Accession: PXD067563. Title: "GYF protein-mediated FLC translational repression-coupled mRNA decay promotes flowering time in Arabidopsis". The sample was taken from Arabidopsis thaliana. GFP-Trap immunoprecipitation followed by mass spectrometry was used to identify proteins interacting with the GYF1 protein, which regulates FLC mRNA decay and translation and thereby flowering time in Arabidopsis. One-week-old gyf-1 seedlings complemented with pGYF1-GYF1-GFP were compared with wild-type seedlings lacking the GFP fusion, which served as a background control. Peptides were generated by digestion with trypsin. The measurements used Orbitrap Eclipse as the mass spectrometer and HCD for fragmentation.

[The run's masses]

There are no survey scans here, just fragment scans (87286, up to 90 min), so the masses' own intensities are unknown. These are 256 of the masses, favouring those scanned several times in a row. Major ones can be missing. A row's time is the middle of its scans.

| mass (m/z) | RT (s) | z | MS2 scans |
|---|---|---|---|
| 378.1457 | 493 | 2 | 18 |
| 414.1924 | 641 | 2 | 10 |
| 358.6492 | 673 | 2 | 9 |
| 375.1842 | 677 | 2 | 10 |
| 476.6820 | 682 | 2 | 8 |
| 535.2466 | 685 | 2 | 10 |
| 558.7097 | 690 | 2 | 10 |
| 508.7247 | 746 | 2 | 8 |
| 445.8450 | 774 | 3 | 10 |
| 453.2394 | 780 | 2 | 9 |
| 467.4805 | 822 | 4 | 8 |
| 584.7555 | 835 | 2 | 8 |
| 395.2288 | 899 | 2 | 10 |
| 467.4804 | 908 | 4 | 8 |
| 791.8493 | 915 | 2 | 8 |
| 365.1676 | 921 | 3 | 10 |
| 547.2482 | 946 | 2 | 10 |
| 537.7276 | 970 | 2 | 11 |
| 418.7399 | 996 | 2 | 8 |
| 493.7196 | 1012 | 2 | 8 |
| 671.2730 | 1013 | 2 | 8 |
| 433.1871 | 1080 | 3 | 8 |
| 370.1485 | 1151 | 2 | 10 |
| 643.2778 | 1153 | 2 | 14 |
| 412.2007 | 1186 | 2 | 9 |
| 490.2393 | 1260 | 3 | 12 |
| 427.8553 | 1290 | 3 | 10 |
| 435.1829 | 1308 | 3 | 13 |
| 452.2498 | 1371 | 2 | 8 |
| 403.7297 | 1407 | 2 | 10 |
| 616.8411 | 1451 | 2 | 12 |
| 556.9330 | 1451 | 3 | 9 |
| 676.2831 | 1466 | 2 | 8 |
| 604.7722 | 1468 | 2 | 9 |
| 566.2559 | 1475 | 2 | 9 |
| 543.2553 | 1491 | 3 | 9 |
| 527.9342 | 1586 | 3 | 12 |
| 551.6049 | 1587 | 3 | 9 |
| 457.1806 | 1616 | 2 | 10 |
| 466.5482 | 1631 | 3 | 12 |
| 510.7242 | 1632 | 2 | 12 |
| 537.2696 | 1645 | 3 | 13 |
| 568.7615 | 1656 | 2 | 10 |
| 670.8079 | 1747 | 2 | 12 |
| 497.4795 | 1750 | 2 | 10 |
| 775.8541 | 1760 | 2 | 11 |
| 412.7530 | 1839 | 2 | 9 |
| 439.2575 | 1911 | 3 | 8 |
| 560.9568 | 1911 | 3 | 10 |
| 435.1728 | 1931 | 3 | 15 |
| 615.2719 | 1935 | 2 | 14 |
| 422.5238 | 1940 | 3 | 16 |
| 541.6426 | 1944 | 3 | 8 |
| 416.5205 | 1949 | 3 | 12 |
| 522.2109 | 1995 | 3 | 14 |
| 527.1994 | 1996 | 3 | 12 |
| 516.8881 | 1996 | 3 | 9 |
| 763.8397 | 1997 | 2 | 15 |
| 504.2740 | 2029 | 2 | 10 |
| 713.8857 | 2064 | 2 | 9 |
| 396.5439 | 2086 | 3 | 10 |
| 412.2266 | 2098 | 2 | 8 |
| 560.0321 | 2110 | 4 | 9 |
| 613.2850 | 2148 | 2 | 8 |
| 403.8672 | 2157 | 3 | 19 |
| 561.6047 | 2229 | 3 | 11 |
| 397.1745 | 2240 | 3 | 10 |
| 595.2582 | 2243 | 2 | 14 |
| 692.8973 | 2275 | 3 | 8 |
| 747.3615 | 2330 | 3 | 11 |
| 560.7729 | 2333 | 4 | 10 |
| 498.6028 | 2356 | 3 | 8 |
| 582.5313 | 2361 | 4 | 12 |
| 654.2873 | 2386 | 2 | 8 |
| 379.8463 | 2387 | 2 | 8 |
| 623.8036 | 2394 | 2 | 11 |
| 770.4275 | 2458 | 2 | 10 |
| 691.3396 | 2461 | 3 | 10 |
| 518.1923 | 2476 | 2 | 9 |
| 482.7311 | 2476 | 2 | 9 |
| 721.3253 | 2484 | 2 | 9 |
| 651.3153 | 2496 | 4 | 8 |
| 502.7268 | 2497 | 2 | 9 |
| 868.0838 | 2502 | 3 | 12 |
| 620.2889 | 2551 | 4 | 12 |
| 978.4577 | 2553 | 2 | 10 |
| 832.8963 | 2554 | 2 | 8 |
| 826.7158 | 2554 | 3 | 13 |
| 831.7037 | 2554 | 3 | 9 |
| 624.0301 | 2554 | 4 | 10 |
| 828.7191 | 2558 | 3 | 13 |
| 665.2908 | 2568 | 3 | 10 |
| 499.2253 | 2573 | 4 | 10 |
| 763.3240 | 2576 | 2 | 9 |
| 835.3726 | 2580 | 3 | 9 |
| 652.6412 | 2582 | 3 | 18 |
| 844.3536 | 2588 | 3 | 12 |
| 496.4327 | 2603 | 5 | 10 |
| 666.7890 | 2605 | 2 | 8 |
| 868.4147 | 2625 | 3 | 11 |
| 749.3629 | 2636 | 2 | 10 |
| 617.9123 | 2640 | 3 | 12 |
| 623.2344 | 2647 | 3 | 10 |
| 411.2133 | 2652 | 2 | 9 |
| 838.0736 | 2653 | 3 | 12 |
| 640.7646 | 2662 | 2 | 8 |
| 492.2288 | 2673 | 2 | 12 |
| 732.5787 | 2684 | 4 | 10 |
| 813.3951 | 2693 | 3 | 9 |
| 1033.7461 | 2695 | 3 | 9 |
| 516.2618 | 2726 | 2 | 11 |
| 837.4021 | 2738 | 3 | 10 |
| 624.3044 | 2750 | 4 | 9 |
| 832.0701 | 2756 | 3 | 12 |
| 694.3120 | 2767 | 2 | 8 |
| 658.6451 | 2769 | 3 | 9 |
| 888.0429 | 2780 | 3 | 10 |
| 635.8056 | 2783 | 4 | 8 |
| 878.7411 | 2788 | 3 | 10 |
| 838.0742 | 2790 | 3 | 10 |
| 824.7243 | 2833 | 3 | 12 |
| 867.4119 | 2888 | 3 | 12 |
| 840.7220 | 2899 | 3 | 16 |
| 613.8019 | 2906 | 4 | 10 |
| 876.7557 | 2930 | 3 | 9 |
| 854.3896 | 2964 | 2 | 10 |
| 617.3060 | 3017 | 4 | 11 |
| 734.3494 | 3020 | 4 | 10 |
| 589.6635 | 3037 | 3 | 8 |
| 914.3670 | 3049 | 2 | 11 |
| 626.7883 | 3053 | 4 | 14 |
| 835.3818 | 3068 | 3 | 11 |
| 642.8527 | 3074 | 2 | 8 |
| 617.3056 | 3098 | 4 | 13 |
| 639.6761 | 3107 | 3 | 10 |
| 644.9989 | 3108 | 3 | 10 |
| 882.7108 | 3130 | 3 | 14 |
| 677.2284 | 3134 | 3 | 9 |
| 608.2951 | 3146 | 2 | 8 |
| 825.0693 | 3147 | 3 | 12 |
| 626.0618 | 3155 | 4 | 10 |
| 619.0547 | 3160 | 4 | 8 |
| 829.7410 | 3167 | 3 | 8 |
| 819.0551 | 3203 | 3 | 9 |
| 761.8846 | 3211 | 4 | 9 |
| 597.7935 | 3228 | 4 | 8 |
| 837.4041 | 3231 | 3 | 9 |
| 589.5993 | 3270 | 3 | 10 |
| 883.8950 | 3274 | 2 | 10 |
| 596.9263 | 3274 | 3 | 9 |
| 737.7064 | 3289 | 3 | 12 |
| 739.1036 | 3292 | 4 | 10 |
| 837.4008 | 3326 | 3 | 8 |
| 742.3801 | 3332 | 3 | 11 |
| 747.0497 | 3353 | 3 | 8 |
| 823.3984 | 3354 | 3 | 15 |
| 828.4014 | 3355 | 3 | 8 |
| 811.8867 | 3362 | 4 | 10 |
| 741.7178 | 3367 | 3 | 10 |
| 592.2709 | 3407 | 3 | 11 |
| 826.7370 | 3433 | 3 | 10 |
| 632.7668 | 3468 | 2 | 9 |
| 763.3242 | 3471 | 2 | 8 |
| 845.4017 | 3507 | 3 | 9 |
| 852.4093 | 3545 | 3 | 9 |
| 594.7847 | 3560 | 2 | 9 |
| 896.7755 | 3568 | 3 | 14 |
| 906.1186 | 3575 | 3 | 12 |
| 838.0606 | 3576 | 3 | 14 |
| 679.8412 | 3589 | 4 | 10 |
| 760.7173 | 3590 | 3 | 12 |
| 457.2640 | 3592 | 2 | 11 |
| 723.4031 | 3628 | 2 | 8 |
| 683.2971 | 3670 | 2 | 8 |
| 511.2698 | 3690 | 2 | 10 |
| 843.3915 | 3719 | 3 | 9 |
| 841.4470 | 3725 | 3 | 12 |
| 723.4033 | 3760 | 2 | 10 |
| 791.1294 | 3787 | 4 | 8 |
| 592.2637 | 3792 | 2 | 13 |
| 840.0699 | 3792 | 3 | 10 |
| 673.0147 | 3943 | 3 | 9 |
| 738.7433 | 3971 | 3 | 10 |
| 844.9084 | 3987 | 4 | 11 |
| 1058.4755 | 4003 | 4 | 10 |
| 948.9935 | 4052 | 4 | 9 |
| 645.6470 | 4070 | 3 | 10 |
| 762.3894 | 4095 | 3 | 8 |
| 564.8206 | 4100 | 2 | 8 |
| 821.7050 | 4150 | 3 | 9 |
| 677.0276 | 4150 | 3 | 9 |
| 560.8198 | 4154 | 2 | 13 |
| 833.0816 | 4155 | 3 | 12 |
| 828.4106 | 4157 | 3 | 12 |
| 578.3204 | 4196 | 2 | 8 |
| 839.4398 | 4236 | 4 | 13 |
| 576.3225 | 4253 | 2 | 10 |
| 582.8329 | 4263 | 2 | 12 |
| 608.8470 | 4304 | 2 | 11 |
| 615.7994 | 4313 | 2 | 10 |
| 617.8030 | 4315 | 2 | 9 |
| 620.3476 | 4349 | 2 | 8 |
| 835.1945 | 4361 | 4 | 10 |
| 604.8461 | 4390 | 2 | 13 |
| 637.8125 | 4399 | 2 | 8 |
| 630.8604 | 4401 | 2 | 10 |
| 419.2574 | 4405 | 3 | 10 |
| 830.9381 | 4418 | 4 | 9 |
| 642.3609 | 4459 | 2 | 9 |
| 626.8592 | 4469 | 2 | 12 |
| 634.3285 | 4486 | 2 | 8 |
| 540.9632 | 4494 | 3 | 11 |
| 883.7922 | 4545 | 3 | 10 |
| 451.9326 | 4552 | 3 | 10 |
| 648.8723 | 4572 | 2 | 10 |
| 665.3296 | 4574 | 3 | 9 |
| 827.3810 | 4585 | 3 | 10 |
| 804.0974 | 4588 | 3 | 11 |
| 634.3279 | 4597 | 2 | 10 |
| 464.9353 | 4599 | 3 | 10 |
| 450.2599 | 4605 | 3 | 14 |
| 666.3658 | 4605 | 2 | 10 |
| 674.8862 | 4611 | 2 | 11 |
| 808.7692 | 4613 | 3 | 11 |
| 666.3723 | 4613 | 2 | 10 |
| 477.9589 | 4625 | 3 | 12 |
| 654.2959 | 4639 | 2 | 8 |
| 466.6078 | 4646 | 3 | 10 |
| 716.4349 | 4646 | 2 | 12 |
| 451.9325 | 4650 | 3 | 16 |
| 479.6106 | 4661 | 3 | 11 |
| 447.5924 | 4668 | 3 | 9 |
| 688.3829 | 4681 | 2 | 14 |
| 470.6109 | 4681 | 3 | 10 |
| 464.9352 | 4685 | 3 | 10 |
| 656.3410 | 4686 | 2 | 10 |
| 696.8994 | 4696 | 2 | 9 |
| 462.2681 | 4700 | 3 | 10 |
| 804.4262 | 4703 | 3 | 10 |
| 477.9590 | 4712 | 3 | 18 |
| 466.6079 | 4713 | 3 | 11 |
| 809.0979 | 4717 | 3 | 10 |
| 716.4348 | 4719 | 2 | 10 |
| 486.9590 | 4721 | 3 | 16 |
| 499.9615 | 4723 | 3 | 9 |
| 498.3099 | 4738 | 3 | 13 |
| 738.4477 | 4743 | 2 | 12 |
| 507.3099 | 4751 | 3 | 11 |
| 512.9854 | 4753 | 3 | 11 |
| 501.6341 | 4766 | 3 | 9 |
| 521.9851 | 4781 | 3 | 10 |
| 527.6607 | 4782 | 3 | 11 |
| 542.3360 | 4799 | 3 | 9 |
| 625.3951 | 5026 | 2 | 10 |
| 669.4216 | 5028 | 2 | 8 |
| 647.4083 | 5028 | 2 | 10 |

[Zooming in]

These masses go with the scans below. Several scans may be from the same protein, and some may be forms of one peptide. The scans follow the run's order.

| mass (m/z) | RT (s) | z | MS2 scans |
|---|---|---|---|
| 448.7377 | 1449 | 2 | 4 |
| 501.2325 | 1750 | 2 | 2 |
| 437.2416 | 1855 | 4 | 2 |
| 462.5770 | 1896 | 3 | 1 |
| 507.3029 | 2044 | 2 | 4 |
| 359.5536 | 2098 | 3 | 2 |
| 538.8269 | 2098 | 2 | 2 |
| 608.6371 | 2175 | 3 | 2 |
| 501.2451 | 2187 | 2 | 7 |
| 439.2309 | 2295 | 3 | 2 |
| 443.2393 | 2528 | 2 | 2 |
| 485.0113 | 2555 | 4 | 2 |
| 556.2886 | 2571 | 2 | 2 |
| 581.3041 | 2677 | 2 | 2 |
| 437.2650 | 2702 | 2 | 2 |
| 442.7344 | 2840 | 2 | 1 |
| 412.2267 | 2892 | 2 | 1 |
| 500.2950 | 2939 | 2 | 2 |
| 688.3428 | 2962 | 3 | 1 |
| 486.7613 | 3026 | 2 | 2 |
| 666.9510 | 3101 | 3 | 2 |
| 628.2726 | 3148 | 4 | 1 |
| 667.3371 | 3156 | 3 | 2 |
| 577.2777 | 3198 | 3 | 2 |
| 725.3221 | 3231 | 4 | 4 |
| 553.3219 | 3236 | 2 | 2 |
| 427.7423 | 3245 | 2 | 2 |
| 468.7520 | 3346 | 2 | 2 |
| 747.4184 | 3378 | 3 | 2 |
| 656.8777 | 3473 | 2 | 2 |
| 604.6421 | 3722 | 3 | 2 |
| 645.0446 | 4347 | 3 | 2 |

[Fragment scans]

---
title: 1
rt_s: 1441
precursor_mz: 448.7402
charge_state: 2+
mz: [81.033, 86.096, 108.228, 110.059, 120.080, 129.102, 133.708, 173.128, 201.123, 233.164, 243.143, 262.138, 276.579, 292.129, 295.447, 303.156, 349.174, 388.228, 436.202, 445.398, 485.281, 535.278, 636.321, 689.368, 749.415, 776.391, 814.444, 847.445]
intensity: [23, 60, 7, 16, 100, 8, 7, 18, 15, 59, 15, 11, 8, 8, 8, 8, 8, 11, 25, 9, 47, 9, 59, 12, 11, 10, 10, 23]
Sequences that fit:
  FITVSSDK, 99%
Protein: Actin-interacting protein 1-2 (AIP1-2, Q9LV35) (or a close relative)
Assigned peaks: immonium L/I = 86.10, immonium F = 120.08, y1-18 = 129.10, int. TV-28 = 173.13, int. TV = 201.12, a2 = 233.16, y2 = 262.14, y3 = 349.17, y4 = 436.20, y5 = 535.28, y6 = 636.32, y7 = 749.42

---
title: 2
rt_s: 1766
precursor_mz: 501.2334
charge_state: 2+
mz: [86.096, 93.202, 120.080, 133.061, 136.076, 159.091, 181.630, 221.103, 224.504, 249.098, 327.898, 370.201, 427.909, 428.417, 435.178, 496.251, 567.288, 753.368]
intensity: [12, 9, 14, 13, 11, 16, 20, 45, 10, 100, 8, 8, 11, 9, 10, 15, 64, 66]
Sequences that fit:
  (pyro)-QHWATYGR, 90%
Protein: Probable phosphoglucomutase, cytoplasmic 1 (At1g23190, O49299) (or a close relative)
Assigned peaks: immonium Y = 136.08, immonium W = 159.09, a2 = 221.10, b2 = 249.10, b3 = 435.18, y4 = 496.25, y5 = 567.29, y6 = 753.37

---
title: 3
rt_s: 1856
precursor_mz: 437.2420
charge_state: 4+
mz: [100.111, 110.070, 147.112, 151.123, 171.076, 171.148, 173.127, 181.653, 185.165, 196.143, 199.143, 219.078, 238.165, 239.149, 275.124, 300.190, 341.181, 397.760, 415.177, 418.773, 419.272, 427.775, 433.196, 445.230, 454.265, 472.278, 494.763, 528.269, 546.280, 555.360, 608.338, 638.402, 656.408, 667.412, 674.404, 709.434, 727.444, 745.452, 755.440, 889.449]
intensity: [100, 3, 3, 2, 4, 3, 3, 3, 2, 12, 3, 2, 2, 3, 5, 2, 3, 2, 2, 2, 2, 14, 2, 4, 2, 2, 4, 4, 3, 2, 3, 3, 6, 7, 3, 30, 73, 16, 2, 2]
Sequences that fit:
  HHASILVVGSHGYGAIK, 90%
Protein: UspA domain-containing protein (C24_LOCUS11137, A0A5S9X7V0)
Assigned peaks: immonium H = 110.07, y1 = 147.11, b2 = 275.12, b4-18 = 415.18, b4 = 433.20, y9^2 = 445.23, y10^2 = 494.76, b5-18 = 528.27, b5 = 546.28, y6 = 608.34, y9 = 889.45

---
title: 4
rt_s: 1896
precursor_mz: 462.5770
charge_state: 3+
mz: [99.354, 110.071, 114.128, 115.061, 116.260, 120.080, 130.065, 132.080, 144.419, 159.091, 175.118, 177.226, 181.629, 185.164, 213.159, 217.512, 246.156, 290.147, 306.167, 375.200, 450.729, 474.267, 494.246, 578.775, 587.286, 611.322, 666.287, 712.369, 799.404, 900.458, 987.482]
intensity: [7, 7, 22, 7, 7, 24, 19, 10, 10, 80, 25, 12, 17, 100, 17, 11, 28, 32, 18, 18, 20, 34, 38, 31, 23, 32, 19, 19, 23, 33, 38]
Sequences that fit:
  LVWSTSTHVEAR, 99%
Protein: At5g04420 (T32M21_20, Q9LZ83)
Assigned peaks: immonium H = 110.07, immonium W = 159.09, y1 = 175.12, a2 = 185.16, b2 = 213.16, y2 = 246.16, y5^2 = 306.17, y3 = 375.20, y8^2 = 450.73, y4 = 474.27, y9^2 = 494.25, y10-17^2 = 578.78, y10^2 = 587.29, y5 = 611.32, y6 = 712.37, y7 = 799.40, y8 = 900.46, y9 = 987.48

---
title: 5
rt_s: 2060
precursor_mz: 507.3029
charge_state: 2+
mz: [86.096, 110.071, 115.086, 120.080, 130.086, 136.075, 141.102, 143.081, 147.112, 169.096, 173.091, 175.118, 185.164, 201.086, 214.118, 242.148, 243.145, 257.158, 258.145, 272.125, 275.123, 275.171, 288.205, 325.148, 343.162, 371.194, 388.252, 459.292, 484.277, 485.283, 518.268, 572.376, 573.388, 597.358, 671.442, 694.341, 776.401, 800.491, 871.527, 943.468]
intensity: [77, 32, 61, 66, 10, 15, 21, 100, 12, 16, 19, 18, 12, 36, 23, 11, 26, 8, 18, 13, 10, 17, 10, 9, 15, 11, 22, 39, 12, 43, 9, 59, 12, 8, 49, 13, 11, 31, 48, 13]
Sequences that fit:
  AAAEVLALQK, 99%
Protein: Glucose-6-phosphate isomerase 1, chloroplastic (PGI1, Q8H103)
Assigned peaks: immonium L/I = 86.10, a2 = 115.09, y1-17 = 130.09, b2 = 143.08, y1 = 147.11, int. AE-28 = 173.09, int. AE = 201.09, b3 = 214.12, int. LQ = 242.15, y2-17 = 258.15, int. AAE = 272.13, y2 = 275.17, b4-18 = 325.15, b4 = 343.16, int. AAEV = 371.19, y3 = 388.25, y4 = 459.29, y5 = 572.38, y6 = 671.44, y7 = 800.49, y8 = 871.53

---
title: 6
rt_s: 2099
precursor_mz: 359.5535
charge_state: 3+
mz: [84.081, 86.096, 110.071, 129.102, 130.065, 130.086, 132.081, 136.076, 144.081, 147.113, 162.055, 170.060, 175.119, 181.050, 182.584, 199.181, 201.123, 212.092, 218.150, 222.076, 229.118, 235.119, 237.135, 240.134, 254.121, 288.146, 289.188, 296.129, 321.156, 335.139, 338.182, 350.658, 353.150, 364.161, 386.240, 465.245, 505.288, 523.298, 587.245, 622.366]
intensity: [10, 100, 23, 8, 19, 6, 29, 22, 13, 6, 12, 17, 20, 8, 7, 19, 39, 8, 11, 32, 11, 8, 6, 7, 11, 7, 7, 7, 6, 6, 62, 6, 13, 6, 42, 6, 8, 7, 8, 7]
Sequences that fit:
  LLDIVHPAAK, 99%
Protein: T-complex protein 1 subunit eta (CCT7, Q9SF16)
Assigned peaks: immonium K-17 = 84.08, immonium L/I = 86.10, immonium H = 110.07, y1-18 = 129.10, y1-17 = 130.09, y1 = 147.11, a2 = 199.18, y2-17 = 201.12, y2 = 218.15, int. LD = 229.12, int. HP = 235.12, int. VH = 237.14, int. PAA = 240.13, y3 = 289.19, y4 = 386.24, int. DIVH = 465.25, y5 = 523.30, y6 = 622.37

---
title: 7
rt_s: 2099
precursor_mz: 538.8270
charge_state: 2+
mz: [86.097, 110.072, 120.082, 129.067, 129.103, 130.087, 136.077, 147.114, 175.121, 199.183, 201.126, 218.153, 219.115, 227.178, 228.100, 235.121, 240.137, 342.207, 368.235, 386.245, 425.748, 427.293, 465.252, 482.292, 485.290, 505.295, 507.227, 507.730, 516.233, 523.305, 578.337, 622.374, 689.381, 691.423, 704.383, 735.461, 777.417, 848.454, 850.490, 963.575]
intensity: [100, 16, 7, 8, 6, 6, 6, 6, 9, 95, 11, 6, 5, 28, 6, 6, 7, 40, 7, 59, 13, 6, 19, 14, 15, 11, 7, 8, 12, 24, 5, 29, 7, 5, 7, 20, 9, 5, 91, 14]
Same neutral mass as scan 6, in a different charge state and at about the same time. Recurring here: scan 6's y1, y2, y4, y5 and y6.
Sequences that fit:
  LLDIVHPAAK, 99%
Protein: T-complex protein 1 subunit eta (CCT7, Q9SF16)
Assigned peaks: immonium L/I = 86.10, immonium H = 110.07, y1-18 = 129.10, y1-17 = 130.09, y1 = 147.11, a2 = 199.18, y2-17 = 201.13, y2 = 218.15, b2 = 227.18, int. HP = 235.12, int. PAA = 240.14, b3 = 342.21, y7^2 = 368.24, y4 = 386.25, y8^2 = 425.75, int. DIVH = 465.25, y9^2 = 482.29, y5 = 523.31, y6 = 622.37, b6 = 691.42, y7 = 735.46, y8 = 850.49, y9 = 963.58

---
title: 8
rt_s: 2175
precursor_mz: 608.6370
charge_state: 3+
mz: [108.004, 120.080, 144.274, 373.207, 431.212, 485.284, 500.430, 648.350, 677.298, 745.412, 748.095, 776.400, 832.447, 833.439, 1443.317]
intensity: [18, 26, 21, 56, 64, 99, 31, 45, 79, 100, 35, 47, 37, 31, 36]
Sequences that fit:
  SDSIHHIAMSPVSDSLK, 90%
Protein: hypothetical protein (At3g20680, A0A384KMG1)
Assigned peaks: y7^2 = 373.21, b8^2 = 431.21, y6 = 648.35, b6 = 677.30, y7 = 745.41, y8 = 832.45

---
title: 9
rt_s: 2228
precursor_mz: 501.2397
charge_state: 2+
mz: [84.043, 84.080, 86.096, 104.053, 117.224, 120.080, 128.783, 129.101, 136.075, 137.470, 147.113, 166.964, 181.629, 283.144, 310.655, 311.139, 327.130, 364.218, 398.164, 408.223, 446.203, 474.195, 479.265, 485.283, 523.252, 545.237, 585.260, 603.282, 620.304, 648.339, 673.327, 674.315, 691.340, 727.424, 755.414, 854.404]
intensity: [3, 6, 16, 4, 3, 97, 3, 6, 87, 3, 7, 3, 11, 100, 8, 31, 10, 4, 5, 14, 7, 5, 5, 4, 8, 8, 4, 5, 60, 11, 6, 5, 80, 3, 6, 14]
Sequences that fit:
  FYAPDNFK, 99%
Protein: Large ribosomal subunit protein uL10c (RPL10, Q9FY50)
Assigned peaks: immonium K-17 = 84.08, immonium F = 120.08, y1-18 = 129.10, immonium Y = 136.08, y1 = 147.11, a2 = 283.14, y5^2 = 310.66, b2 = 311.14, int. PDN = 327.13, int. APDN = 398.16, y3 = 408.22, int. PDNF = 474.20, y4 = 523.25, y5-17 = 603.28, y5 = 620.30, y6-18 = 673.33, y6-17 = 674.32, y6 = 691.34, y7 = 854.40

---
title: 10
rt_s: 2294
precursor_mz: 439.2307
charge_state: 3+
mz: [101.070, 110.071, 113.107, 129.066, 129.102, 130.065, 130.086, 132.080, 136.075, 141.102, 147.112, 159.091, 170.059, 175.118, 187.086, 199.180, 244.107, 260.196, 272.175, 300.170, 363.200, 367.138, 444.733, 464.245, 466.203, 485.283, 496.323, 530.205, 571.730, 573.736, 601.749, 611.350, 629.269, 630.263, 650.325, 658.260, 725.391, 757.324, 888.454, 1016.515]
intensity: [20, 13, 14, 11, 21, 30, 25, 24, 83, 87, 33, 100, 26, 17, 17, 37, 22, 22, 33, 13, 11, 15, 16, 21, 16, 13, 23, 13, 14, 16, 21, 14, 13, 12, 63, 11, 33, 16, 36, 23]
Sequences that fit:
  IWGAYNDHVLK, 98%
Protein: Actin-interacting protein 1-2 (AIP1-2, Q9LV35)
Assigned peaks: int. GA-28 = 101.07, immonium H = 110.07, int. GA = 129.07, y1-18 = 129.10, y1-17 = 130.09, immonium Y = 136.08, y1 = 147.11, immonium W = 159.09, int. WG = 244.11, y2 = 260.20, a2 = 272.18, b2 = 300.17, y6^2 = 363.20, int. NDH = 367.14, y7^2 = 444.73, int. NDHV = 466.20, y4 = 496.32, y5 = 611.35, y6 = 725.39, y7 = 888.45, y9 = 1016.52

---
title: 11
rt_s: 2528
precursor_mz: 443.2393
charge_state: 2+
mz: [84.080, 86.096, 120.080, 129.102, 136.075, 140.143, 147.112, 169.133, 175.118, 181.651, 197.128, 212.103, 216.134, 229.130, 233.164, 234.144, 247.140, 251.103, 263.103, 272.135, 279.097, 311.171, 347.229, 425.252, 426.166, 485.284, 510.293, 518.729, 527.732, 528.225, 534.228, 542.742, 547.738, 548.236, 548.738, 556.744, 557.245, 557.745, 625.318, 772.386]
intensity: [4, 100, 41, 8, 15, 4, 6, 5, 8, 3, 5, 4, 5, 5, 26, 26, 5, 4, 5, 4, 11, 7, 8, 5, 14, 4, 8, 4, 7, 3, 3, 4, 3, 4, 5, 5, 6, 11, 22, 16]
Sequences that fit:
  LFDYISK, 99%
Protein: Indole glucosinolate O-methyltransferase 5 (IGMT5, Q9SRD4)
Assigned peaks: immonium K-17 = 84.08, immonium L/I = 86.10, immonium F = 120.08, y1-18 = 129.10, immonium Y = 136.08, y1 = 147.11, y2-18 = 216.13, a2 = 233.16, y2 = 234.14, int. DY-28 = 251.10, int. FD = 263.10, int. DY = 279.10, y3 = 347.23, int. FDY = 426.17, y4 = 510.29, y5 = 625.32, y6 = 772.39

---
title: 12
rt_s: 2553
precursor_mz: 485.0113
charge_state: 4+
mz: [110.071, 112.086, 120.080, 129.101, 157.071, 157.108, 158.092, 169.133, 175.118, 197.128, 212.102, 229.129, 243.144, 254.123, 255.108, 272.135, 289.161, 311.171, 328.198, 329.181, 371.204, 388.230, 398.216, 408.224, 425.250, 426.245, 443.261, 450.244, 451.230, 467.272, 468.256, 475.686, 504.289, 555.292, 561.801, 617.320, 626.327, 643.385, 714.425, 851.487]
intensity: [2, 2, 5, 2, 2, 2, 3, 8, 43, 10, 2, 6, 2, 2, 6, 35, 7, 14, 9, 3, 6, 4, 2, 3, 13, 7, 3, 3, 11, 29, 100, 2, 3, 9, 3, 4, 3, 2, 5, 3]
Sequences that fit:
  EAKPFIEDGVHAQNLIR, 99%
Protein: T-complex protein 1 subunit eta (CCT7, Q9SF16)
Assigned peaks: immonium H = 110.07, immonium R-17 = 112.09, immonium F = 120.08, y1-18 = 157.11, y1-17 = 158.09, y1 = 175.12, b3-18 = 311.17, b3 = 329.18, y7^2 = 426.25, y8-17^2 = 467.27, y9^2 = 504.29, b5-18 = 555.29, y10^2 = 561.80, y11-18^2 = 617.32, y11^2 = 626.33, y5 = 643.39, y6 = 714.43, y7 = 851.49

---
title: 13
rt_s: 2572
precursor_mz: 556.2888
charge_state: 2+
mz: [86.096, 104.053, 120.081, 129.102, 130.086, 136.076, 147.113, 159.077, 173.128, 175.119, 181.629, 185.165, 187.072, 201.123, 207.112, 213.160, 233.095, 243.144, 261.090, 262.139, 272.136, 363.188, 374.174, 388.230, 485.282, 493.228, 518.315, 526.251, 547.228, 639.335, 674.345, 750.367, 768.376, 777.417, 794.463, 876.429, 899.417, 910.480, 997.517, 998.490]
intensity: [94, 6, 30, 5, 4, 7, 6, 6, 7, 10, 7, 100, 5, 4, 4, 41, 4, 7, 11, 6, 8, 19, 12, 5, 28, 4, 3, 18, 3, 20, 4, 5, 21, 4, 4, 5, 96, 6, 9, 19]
Sequences that fit:
  IVMELYTDK, 99%
Protein: Peptidyl-prolyl cis-trans isomerase CYP19-2 (CYP19-2, Q9SKQ0) (or a close relative)
Assigned peaks: immonium L/I = 86.10, immonium M = 104.05, y1-18 = 129.10, y1-17 = 130.09, immonium Y = 136.08, y1 = 147.11, a2 = 185.17, b2 = 213.16, int. ME-28 = 233.10, int. ME = 261.09, y2 = 262.14, y3 = 363.19, int. MEL = 374.17, int. LYTD = 493.23, y4 = 526.25, y5 = 639.34, y6-18 = 750.37, y6 = 768.38, y7 = 899.42, y8 = 998.49

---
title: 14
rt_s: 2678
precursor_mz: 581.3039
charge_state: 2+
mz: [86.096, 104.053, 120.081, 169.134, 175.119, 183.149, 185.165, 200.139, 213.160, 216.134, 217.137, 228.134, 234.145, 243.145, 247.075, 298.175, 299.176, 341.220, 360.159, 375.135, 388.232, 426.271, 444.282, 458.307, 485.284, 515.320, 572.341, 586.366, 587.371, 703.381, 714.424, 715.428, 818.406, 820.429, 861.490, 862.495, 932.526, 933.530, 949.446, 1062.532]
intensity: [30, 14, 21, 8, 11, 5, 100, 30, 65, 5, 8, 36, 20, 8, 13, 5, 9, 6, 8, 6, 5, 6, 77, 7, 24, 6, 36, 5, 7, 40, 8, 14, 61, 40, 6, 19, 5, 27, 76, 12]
Sequences that fit:
  VLMDMGAPISK, 99%
Protein: Glutamate--glyoxylate aminotransferase 2 (GGAT2, Q9S7E9)
Assigned peaks: immonium L/I = 86.10, immonium M = 104.05, a2 = 185.17, b2 = 213.16, y2-18 = 216.13, y2 = 234.15, int. MD = 247.08, int. PIS = 298.18, int. LMD = 360.16, int. DMGA = 375.14, y4-18 = 426.27, y4 = 444.28, y5 = 515.32, y6 = 572.34, y7 = 703.38, y8 = 818.41, y9 = 949.45, y10 = 1062.53
Apparently also in the isolation window: AGVAFQQGLIR [z=2] - y1 = 175.12, b3 = 228.13, y4 = 458.31, y5 = 586.37, y6 = 714.42, y7 = 861.49, y8 = 932.53

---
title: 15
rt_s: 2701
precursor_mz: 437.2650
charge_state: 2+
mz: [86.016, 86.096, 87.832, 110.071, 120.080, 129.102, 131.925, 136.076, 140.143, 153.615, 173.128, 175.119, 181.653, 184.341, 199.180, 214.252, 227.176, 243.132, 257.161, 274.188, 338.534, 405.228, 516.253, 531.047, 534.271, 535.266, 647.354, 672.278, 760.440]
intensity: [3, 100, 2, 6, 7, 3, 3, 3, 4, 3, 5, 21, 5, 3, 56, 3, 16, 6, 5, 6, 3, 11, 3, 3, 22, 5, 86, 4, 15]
Sequences that fit:
  IIIEMVR, 99%
Protein: phosphoglucomutase (alpha-D-glucose-1,6-bisphosphate-dependent) (AT9943_LOCUS5174, A0A7G2E3S3)
Assigned peaks: immonium L/I = 86.10, y1 = 175.12, a2 = 199.18, b2 = 227.18, int. IE = 243.13, y2-17 = 257.16, y2 = 274.19, y3 = 405.23, y4 = 534.27, y5 = 647.35, y6 = 760.44

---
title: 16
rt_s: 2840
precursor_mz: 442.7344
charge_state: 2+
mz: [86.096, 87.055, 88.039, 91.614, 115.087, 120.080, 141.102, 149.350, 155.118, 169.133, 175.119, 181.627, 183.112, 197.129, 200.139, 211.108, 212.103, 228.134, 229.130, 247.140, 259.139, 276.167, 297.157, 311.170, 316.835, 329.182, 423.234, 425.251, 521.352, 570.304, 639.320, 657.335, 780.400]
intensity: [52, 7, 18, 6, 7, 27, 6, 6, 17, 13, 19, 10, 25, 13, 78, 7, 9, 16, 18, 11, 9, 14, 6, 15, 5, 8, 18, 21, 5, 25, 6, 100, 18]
Sequences that fit:
  NLSFFTR, 99%
Protein: hypothetical protein (AT9943_LOCUS2847, A0A7G2DZ50)
Assigned peaks: immonium L/I = 86.10, a1 = 87.06, immonium F = 120.08, y1 = 175.12, a2 = 200.14, b2-17 = 211.11, b2 = 228.13, y2-17 = 259.14, y2 = 276.17, b3-18 = 297.16, y3 = 423.23, y4 = 570.30, y5-18 = 639.32, y5 = 657.34

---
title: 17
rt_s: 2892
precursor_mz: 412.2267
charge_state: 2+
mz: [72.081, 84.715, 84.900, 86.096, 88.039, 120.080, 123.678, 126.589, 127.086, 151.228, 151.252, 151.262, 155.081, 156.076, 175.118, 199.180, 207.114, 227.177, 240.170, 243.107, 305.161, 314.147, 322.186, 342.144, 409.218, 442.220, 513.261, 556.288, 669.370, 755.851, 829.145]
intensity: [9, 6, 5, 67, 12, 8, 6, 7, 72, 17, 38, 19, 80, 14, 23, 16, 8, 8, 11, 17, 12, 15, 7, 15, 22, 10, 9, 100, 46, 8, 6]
Sequences that fit:
  GPIFSFR, 99%
Protein: Isoamylase 1, chloroplastic (ISA1, O04196)
Assigned peaks: immonium L/I = 86.10, immonium F = 120.08, a2 = 127.09, b2 = 155.08, y1 = 175.12, a3 = 240.17, y2-17 = 305.16, y2 = 322.19, y3 = 409.22, y4 = 556.29, y5 = 669.37

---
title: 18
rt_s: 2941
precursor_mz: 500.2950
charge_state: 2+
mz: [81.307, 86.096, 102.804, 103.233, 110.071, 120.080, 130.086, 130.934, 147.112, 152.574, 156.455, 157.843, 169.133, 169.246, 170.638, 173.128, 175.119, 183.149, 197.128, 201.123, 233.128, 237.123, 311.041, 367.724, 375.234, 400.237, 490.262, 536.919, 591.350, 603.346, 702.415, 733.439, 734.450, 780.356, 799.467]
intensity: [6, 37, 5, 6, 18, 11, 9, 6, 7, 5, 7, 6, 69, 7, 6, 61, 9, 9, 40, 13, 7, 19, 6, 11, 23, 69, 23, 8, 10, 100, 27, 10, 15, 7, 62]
Sequences that fit:
  SLPVIDISR, 99%
Protein: Homoarginine-6-hydroxylase 2-ODD-C23.1 (2ODDC23.1, Q84MB6)
Assigned peaks: immonium L/I = 86.10, int. PV-28 = 169.13, a2 = 173.13, y1 = 175.12, int. PV = 197.13, b2 = 201.12, y4-17^2 = 237.12, y3 = 375.23, y7^2 = 400.24, y4 = 490.26, y5 = 603.35, y6 = 702.42, y7 = 799.47

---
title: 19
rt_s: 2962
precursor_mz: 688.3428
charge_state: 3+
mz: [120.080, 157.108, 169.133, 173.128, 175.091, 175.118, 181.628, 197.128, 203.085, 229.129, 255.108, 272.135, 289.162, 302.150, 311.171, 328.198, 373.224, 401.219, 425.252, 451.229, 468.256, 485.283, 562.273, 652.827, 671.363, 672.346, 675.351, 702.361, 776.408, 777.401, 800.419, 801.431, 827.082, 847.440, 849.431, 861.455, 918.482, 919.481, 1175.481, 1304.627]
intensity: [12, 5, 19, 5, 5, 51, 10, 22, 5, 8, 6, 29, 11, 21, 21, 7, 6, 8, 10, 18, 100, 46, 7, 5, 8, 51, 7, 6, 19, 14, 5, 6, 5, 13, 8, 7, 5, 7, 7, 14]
Sequences that fit:
  MAFNPVVGGGSNASVIHYSR, 90%
Protein: Intermediate cleaving peptidase 55, mitochondrial (ICP55, F4HZG9)
Assigned peaks: immonium F = 120.08, y1-18 = 157.11, a2 = 175.09, y1 = 175.12, b2 = 203.09, y4 = 562.27, y13^2 = 652.83, y5 = 675.35, y14^2 = 702.36, y16^2 = 800.42, y7 = 861.46, y13 = 1304.63

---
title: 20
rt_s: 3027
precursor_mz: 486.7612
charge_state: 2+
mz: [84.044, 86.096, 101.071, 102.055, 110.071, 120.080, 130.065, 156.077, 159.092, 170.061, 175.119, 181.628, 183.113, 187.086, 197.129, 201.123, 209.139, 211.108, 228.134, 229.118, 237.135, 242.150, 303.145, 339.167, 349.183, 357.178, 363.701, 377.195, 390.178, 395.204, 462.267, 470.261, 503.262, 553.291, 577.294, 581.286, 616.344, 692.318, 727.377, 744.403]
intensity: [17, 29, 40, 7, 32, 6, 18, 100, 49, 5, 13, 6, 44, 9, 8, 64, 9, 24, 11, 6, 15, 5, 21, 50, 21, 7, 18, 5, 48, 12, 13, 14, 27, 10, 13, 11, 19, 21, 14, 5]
Sequences that fit:
  EVQLISFH, 99%
Protein: Glutamate--glyoxylate aminotransferase 2 (GGAT2, Q9S7E9)
Assigned peaks: immonium E-18 = 84.04, immonium L/I = 86.10, immonium Q = 101.07, a1 = 102.06, immonium H = 110.07, immonium F = 120.08, y1 = 156.08, a2 = 201.12, b2-18 = 211.11, int. VQ = 228.13, b2 = 229.12, int. QL = 242.15, y2 = 303.15, b3-18 = 339.17, b3 = 357.18, y6-18^2 = 363.70, y3 = 390.18, b4 = 470.26, y4 = 503.26, y5 = 616.34, y6-17 = 727.38, y6 = 744.40

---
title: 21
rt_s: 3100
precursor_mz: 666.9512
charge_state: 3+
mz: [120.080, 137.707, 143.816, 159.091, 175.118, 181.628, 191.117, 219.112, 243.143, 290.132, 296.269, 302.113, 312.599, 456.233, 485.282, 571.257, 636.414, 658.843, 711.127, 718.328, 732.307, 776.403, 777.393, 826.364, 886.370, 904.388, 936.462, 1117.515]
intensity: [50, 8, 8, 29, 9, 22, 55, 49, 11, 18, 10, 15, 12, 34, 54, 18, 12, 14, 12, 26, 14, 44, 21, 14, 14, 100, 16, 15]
Sequences that fit:
  AFMWDSGSNVGEFDGHSR, 90%
Protein: Actin-interacting protein 1-2 (AIP1-2, Q9LV35)
Assigned peaks: immonium F = 120.08, immonium W = 159.09, y1 = 175.12, a2 = 191.12, b2 = 219.11, int. WD = 302.11, y4 = 456.23, y5 = 571.26, y6 = 718.33, y14^2 = 732.31, y8-18 = 886.37, y8 = 904.39, y10 = 1117.52

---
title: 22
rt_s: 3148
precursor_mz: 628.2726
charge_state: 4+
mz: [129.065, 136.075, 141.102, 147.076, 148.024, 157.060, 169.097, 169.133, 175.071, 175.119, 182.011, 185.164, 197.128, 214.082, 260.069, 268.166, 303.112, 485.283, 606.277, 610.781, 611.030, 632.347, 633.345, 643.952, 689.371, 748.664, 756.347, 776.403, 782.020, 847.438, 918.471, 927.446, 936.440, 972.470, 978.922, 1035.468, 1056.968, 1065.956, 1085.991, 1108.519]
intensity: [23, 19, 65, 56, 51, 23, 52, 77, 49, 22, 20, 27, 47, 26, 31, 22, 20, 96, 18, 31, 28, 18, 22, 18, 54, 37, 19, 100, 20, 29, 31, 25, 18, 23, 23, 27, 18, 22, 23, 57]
Sequences that fit: unknown

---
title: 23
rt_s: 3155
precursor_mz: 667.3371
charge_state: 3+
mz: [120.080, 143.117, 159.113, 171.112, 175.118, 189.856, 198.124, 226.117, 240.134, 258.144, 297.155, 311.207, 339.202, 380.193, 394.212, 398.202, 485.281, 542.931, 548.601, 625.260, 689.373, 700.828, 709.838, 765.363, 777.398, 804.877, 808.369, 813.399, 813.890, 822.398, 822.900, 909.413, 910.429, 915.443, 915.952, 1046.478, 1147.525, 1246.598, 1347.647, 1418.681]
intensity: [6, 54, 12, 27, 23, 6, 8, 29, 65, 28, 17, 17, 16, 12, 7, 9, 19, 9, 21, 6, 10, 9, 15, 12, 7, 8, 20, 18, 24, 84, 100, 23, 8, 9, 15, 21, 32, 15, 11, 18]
Sequences that fit:
  GISVPQATVTHTGFQWDR, 99%
Protein: Molybdenum cofactor sulfurase family protein (T19K24.17, O48588)
Assigned peaks: immonium F = 120.08, a2 = 143.12, b2 = 171.11, y1 = 175.12, int. PQ-28 = 198.12, int. PQ = 226.12, b3-18 = 240.13, b3 = 258.14, int. PQA = 297.16, b4-18 = 339.20, int. PQAT = 398.20, y12-18^2 = 700.83, y12^2 = 709.84, y13-17^2 = 765.36, y6 = 808.37, y14-18^2 = 813.40, y14-17^2 = 813.89, y14^2 = 822.40, y14^2+i = 822.90, y7 = 909.41, y16^2 = 915.44, y16^2+i = 915.95, y8 = 1046.48, y9 = 1147.53, y10 = 1246.60, y11 = 1347.65, y12 = 1418.68

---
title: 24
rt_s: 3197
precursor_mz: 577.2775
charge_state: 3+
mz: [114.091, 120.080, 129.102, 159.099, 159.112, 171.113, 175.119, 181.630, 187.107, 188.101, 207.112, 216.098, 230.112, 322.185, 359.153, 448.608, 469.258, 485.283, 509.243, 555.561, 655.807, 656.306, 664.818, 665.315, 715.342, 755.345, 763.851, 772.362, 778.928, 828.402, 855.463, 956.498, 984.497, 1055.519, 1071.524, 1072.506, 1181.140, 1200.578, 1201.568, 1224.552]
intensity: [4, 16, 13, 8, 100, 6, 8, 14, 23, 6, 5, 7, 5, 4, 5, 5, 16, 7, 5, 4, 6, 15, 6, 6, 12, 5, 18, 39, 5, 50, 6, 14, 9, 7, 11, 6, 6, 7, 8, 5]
Sequences that fit:
  SVNTQEDKPFDFFR, 99%
Protein: S-adenosylmethionine carrier 1, chloroplastic/mitochondrial (SAMC1, Q94AG6)
Assigned peaks: immonium F = 120.08, a2 = 159.11, y1 = 175.12, b2 = 187.11, int. NT-28 = 188.10, int. NT = 216.10, int. TQ = 230.11, y2 = 322.19, int. TQE = 359.15, y3 = 469.26, y10-18^2 = 655.81, y10-17^2 = 656.31, y10^2 = 664.82, y10^2+i = 665.32, y11^2 = 715.34, y12-17^2 = 763.85, y12^2 = 772.36, y6 = 828.40, y7 = 956.50, y8 = 1071.52, y9 = 1200.58

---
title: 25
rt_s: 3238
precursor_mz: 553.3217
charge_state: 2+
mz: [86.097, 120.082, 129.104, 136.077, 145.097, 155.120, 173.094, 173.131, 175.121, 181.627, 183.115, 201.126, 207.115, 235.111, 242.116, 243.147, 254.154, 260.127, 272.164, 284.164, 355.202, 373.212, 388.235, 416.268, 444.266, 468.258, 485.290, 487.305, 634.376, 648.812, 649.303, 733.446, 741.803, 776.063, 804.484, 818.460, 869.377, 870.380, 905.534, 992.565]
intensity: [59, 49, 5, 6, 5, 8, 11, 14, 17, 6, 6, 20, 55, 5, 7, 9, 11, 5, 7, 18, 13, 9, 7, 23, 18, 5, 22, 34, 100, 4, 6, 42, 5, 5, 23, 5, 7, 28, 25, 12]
Sequences that fit:
  LSTAVFAGLAR, 99%
Protein: phosphoglucomutase (alpha-D-glucose-1,6-bisphosphate-dependent) (AT9943_LOCUS5174, A0A7G2E3S3)
Assigned peaks: immonium L/I = 86.10, immonium F = 120.08, int. TA-28 = 145.10, int. TA = 173.09, a2 = 173.13, y1 = 175.12, b2-18 = 183.12, b2 = 201.13, int. STA-18 = 242.12, int. TAV-18 = 254.15, int. STA = 260.13, int. TAV = 272.16, b3-18 = 284.16, b4-18 = 355.20, b4 = 373.21, y4 = 416.27, y9-18^2 = 444.27, y5 = 487.31, y6 = 634.38, y7 = 733.45, y8 = 804.48, y9 = 905.53, y10 = 992.57

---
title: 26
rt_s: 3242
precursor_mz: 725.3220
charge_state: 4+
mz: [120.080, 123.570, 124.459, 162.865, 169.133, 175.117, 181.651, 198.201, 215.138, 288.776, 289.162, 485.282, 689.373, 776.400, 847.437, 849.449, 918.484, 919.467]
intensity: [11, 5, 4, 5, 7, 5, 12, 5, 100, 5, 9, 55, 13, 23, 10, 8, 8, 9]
Sequences that fit: unknown

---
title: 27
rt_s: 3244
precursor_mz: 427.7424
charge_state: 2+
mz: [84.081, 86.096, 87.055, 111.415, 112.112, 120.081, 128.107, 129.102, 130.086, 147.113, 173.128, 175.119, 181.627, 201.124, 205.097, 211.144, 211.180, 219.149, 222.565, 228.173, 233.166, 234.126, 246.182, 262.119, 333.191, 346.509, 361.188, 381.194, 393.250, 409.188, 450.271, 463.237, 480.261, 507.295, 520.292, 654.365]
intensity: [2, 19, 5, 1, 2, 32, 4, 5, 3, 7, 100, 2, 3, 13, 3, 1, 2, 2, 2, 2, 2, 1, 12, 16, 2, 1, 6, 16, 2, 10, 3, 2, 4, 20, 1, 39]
Sequences that fit:
  SLFGGFVK, 99%
Protein: Diphosphomevalonate decarboxylase MVD1, peroxisomal (MVD1, O23722) (or a close relative)
Assigned peaks: immonium K-17 = 84.08, immonium L/I = 86.10, immonium F = 120.08, y1-18 = 129.10, y1-17 = 130.09, y1 = 147.11, a2 = 173.13, b2 = 201.12, int. FG = 205.10, y2-18 = 228.17, y2 = 246.18, int. FGG = 262.12, int. GGFV = 361.19, y3 = 393.25, int. FGGF = 409.19, y4 = 450.27, y5 = 507.30, y6 = 654.37

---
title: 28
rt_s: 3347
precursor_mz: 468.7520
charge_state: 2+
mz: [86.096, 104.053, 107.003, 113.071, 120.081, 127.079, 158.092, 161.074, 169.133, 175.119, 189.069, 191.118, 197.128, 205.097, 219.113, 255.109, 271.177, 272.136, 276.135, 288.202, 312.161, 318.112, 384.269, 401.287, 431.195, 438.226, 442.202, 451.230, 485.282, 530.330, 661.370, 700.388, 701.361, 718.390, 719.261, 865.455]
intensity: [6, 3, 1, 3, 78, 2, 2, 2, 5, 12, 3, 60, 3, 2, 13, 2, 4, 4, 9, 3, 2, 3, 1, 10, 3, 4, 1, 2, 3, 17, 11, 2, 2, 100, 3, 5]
Sequences that fit:
  AFGMELLR, 99%
Protein: Probable lactoylglutathione lyase, chloroplastic (At1g67280, Q8W593)
Assigned peaks: immonium L/I = 86.10, immonium M = 104.05, immonium F = 120.08, y1-17 = 158.09, int. GM-28 = 161.07, y1 = 175.12, int. GM = 189.07, a2 = 191.12, int. FG = 205.10, b2 = 219.11, y2-17 = 271.18, b3 = 276.14, y2 = 288.20, int. GME = 318.11, y3 = 401.29, int. GMEL = 431.20, y4 = 530.33, y5 = 661.37, y6-18 = 700.39, y6-17 = 701.36, y6 = 718.39, y7 = 865.46

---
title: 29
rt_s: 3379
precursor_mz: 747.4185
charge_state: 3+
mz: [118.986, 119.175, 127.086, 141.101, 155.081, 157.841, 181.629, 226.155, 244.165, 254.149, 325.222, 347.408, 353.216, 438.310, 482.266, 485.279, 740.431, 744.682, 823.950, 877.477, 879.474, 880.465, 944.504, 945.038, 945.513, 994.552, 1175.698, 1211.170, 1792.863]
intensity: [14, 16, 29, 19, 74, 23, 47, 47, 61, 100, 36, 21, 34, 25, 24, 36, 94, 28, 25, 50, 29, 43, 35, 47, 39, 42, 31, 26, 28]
Sequences that fit:
  GPVVLQDQTQALLHPQTGLPK, 90%
Protein: Diphosphomevalonate decarboxylase MVD1, peroxisomal (MVD1, O23722)
Assigned peaks: a2 = 127.09, b2 = 155.08, a3 = 226.16, y2 = 244.17, b3 = 254.15, a4 = 325.22, b4 = 353.22, y7 = 740.43, y15^2 = 823.95, y8 = 877.48, y16-17^2 = 879.47, y17^2 = 944.50

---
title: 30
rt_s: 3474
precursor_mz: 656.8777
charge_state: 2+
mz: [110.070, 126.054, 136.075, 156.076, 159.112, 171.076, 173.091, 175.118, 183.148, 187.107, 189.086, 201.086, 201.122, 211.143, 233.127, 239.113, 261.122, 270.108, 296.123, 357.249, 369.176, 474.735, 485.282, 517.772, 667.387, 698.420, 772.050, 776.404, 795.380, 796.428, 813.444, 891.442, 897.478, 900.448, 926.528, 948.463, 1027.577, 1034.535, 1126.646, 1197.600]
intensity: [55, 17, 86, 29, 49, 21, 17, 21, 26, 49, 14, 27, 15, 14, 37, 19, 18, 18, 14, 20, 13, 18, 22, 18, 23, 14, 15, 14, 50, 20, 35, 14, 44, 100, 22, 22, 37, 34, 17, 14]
Sequences that fit:
  SVVTLDLNNPLK, 99%
Protein: Actin-interacting protein 1-2 (AIP1-2, Q9LV35)
Assigned peaks: a2 = 159.11, b2 = 187.11, y3 = 357.25, y6 = 698.42, y7 = 813.44, y8 = 926.53, y9 = 1027.58, y10 = 1126.65
Apparently also in the isolation window: ESPYLTHPIFNMYHTEHELLR [z=4] - y1 = 175.12, y5 = 667.39, y6 = 796.43, y7 = 897.48, y8 = 1034.54, y9 = 1197.60

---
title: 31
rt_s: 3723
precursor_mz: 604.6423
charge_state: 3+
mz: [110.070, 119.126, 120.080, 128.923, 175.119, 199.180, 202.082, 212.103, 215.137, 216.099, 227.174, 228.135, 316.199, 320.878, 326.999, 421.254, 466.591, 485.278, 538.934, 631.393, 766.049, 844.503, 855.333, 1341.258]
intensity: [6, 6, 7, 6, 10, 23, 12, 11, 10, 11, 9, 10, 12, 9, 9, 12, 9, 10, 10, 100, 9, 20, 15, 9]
Sequences that fit:
  SNYM(ox)SAGQINVPIVFR, 90%
Protein: Pyruvate dehydrogenase E1 component subunit beta-1, mitochondrial (PDH2, Q38799)
Assigned peaks: immonium F = 120.08, y1 = 175.12, b2 = 202.08, int. SAG = 216.10, int. IN = 228.14, y5^2 = 316.20, y3 = 421.25, y5 = 631.39, y7 = 844.50, b8 = 855.33

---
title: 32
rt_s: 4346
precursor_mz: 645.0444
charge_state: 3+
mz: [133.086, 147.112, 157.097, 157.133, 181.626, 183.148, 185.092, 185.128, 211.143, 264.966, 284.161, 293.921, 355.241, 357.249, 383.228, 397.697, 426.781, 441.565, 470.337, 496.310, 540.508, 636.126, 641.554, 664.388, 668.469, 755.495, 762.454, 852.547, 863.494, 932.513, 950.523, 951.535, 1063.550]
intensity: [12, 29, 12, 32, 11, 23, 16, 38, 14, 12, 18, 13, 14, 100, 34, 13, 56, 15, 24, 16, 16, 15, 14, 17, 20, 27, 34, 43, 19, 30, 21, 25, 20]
Sequences that fit:
  LALIDHVTSMPSVVIPIK, 99%
Protein: Probable L-cysteine desulfhydrase, chloroplastic (CpNIFS3, Q3E6S9)
Assigned peaks: y1 = 147.11, int. PS-28 = 157.10, a2 = 157.13, int. IP-28 = 183.15, int. PS = 185.09, b2 = 185.13, int. IP = 211.14, int. PSV = 284.16, y3 = 357.25, int. PSVV = 383.23, y8^2 = 426.78, y4 = 470.34, int. PSVVI = 496.31, y6 = 668.47, y7 = 755.50, b7 = 762.45, y8 = 852.55, b8 = 863.49, b9-18 = 932.51, b9 = 950.52, b10-18 = 1063.55

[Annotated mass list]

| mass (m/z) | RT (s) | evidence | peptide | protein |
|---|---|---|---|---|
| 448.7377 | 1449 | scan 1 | FITVSSDK | AIP1-2 (or a close relative) |
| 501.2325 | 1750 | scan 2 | (pyro)-QHWATYGR | At1g23190 (or a close relative) |
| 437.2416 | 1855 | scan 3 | HHASILVVGSHGYGAIK | UspA domain-containing protein (A0A5S9X7V0) |
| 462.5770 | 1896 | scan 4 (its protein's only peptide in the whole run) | LVWSTSTHVEAR | At5g04420 (Q9LZ83) (rests on one peptide) |
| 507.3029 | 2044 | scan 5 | AAAEVLALQK | PGI1 |
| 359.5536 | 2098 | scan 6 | LLDIVHPAAK | CCT7 |
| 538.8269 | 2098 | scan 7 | LLDIVHPAAK | CCT7 |
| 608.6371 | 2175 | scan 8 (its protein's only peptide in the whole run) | SDSIHHIAMSPVSDSLK | hypothetical protein (A0A384KMG1) (rests on one peptide) |
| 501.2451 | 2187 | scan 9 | FYAPDNFK | RPL10 |
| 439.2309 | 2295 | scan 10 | IWGAYNDHVLK | AIP1-2 |
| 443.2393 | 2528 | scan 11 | LFDYISK | IGMT5 |
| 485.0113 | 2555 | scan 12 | EAKPFIEDGVHAQNLIR | CCT7 |
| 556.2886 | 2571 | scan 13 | IVMELYTDK | CYP19-2 (or a close relative) |
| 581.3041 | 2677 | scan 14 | VLMDMGAPISK | GGAT2 |
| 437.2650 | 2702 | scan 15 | IIIEMVR | phosphoglucomutase (alpha-D-glucose-1,6-bisphosphate-dependent) (A0A7G2E3S3) |
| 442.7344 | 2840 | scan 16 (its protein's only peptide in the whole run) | NLSFFTR | hypothetical protein (A0A7G2DZ50) (rests on one peptide) |
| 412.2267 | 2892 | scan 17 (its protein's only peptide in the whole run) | GPIFSFR | ISA1 (rests on one peptide) |
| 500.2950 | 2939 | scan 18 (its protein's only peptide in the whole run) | SLPVIDISR | 2ODDC23.1 (rests on one peptide) |
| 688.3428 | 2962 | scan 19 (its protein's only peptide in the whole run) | MAFNPVVGGGSNASVIHYSR | ICP55 (rests on one peptide) |
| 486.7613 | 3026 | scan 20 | EVQLISFH | GGAT2 |
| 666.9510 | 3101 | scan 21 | AFMWDSGSNVGEFDGHSR | AIP1-2 |
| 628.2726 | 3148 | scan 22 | unknown | - |
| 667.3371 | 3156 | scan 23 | GISVPQATVTHTGFQWDR | T19K24.17 |
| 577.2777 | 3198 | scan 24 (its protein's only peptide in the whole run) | SVNTQEDKPFDFFR | SAMC1 (rests on one peptide) |
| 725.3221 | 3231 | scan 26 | unknown | - |
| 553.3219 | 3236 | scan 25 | LSTAVFAGLAR | phosphoglucomutase (alpha-D-glucose-1,6-bisphosphate-dependent) (A0A7G2E3S3) |
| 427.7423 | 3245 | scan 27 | SLFGGFVK | MVD1 (or a close relative) |
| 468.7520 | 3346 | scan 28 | AFGMELLR | At1g67280 |
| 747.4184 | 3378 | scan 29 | GPVVLQDQTQALLHPQTGLPK | MVD1 |
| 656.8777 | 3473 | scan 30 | SVVTLDLNNPLK | AIP1-2 |
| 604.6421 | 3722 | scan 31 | SNYM(ox)SAGQINVPIVFR | PDH2 |
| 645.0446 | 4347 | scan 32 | LALIDHVTSMPSVVIPIK | CpNIFS3 |

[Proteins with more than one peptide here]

- Scans 1, 10, 21 and 30: 4 peptides of Actin-interacting protein 1-2 (AIP1-2, Q9LV35). These scans cover residues 37-48, 82-92, 128-145 and 202-209 of its 609 residues. 1 of the peptides could also come from a close relative.
- Scans 6, 7 and 12: 2 peptides of T-complex protein 1 subunit eta (CCT7, Q9SF16). These scans cover residues 71-80 and 110-126 of its 557 residues.
- Scans 14 and 20: 2 peptides of Glutamate--glyoxylate aminotransferase 2 (GGAT2, Q9S7E9). These scans cover residues 269-287 of its 481 residues.
- Scans 15 and 25: 2 peptides of phosphoglucomutase (alpha-D-glucose-1,6-bisphosphate-dependent) (AT9943_LOCUS5174, A0A7G2E3S3). These scans cover residues 304-314 and 614-620 of its 783 residues.
- Scans 27 and 29: 2 peptides of Diphosphomevalonate decarboxylase MVD1, peroxisomal (MVD1, O23722). These scans cover residues 167-174 and 392-412 of its 412 residues. 1 of the peptides could also come from a close relative.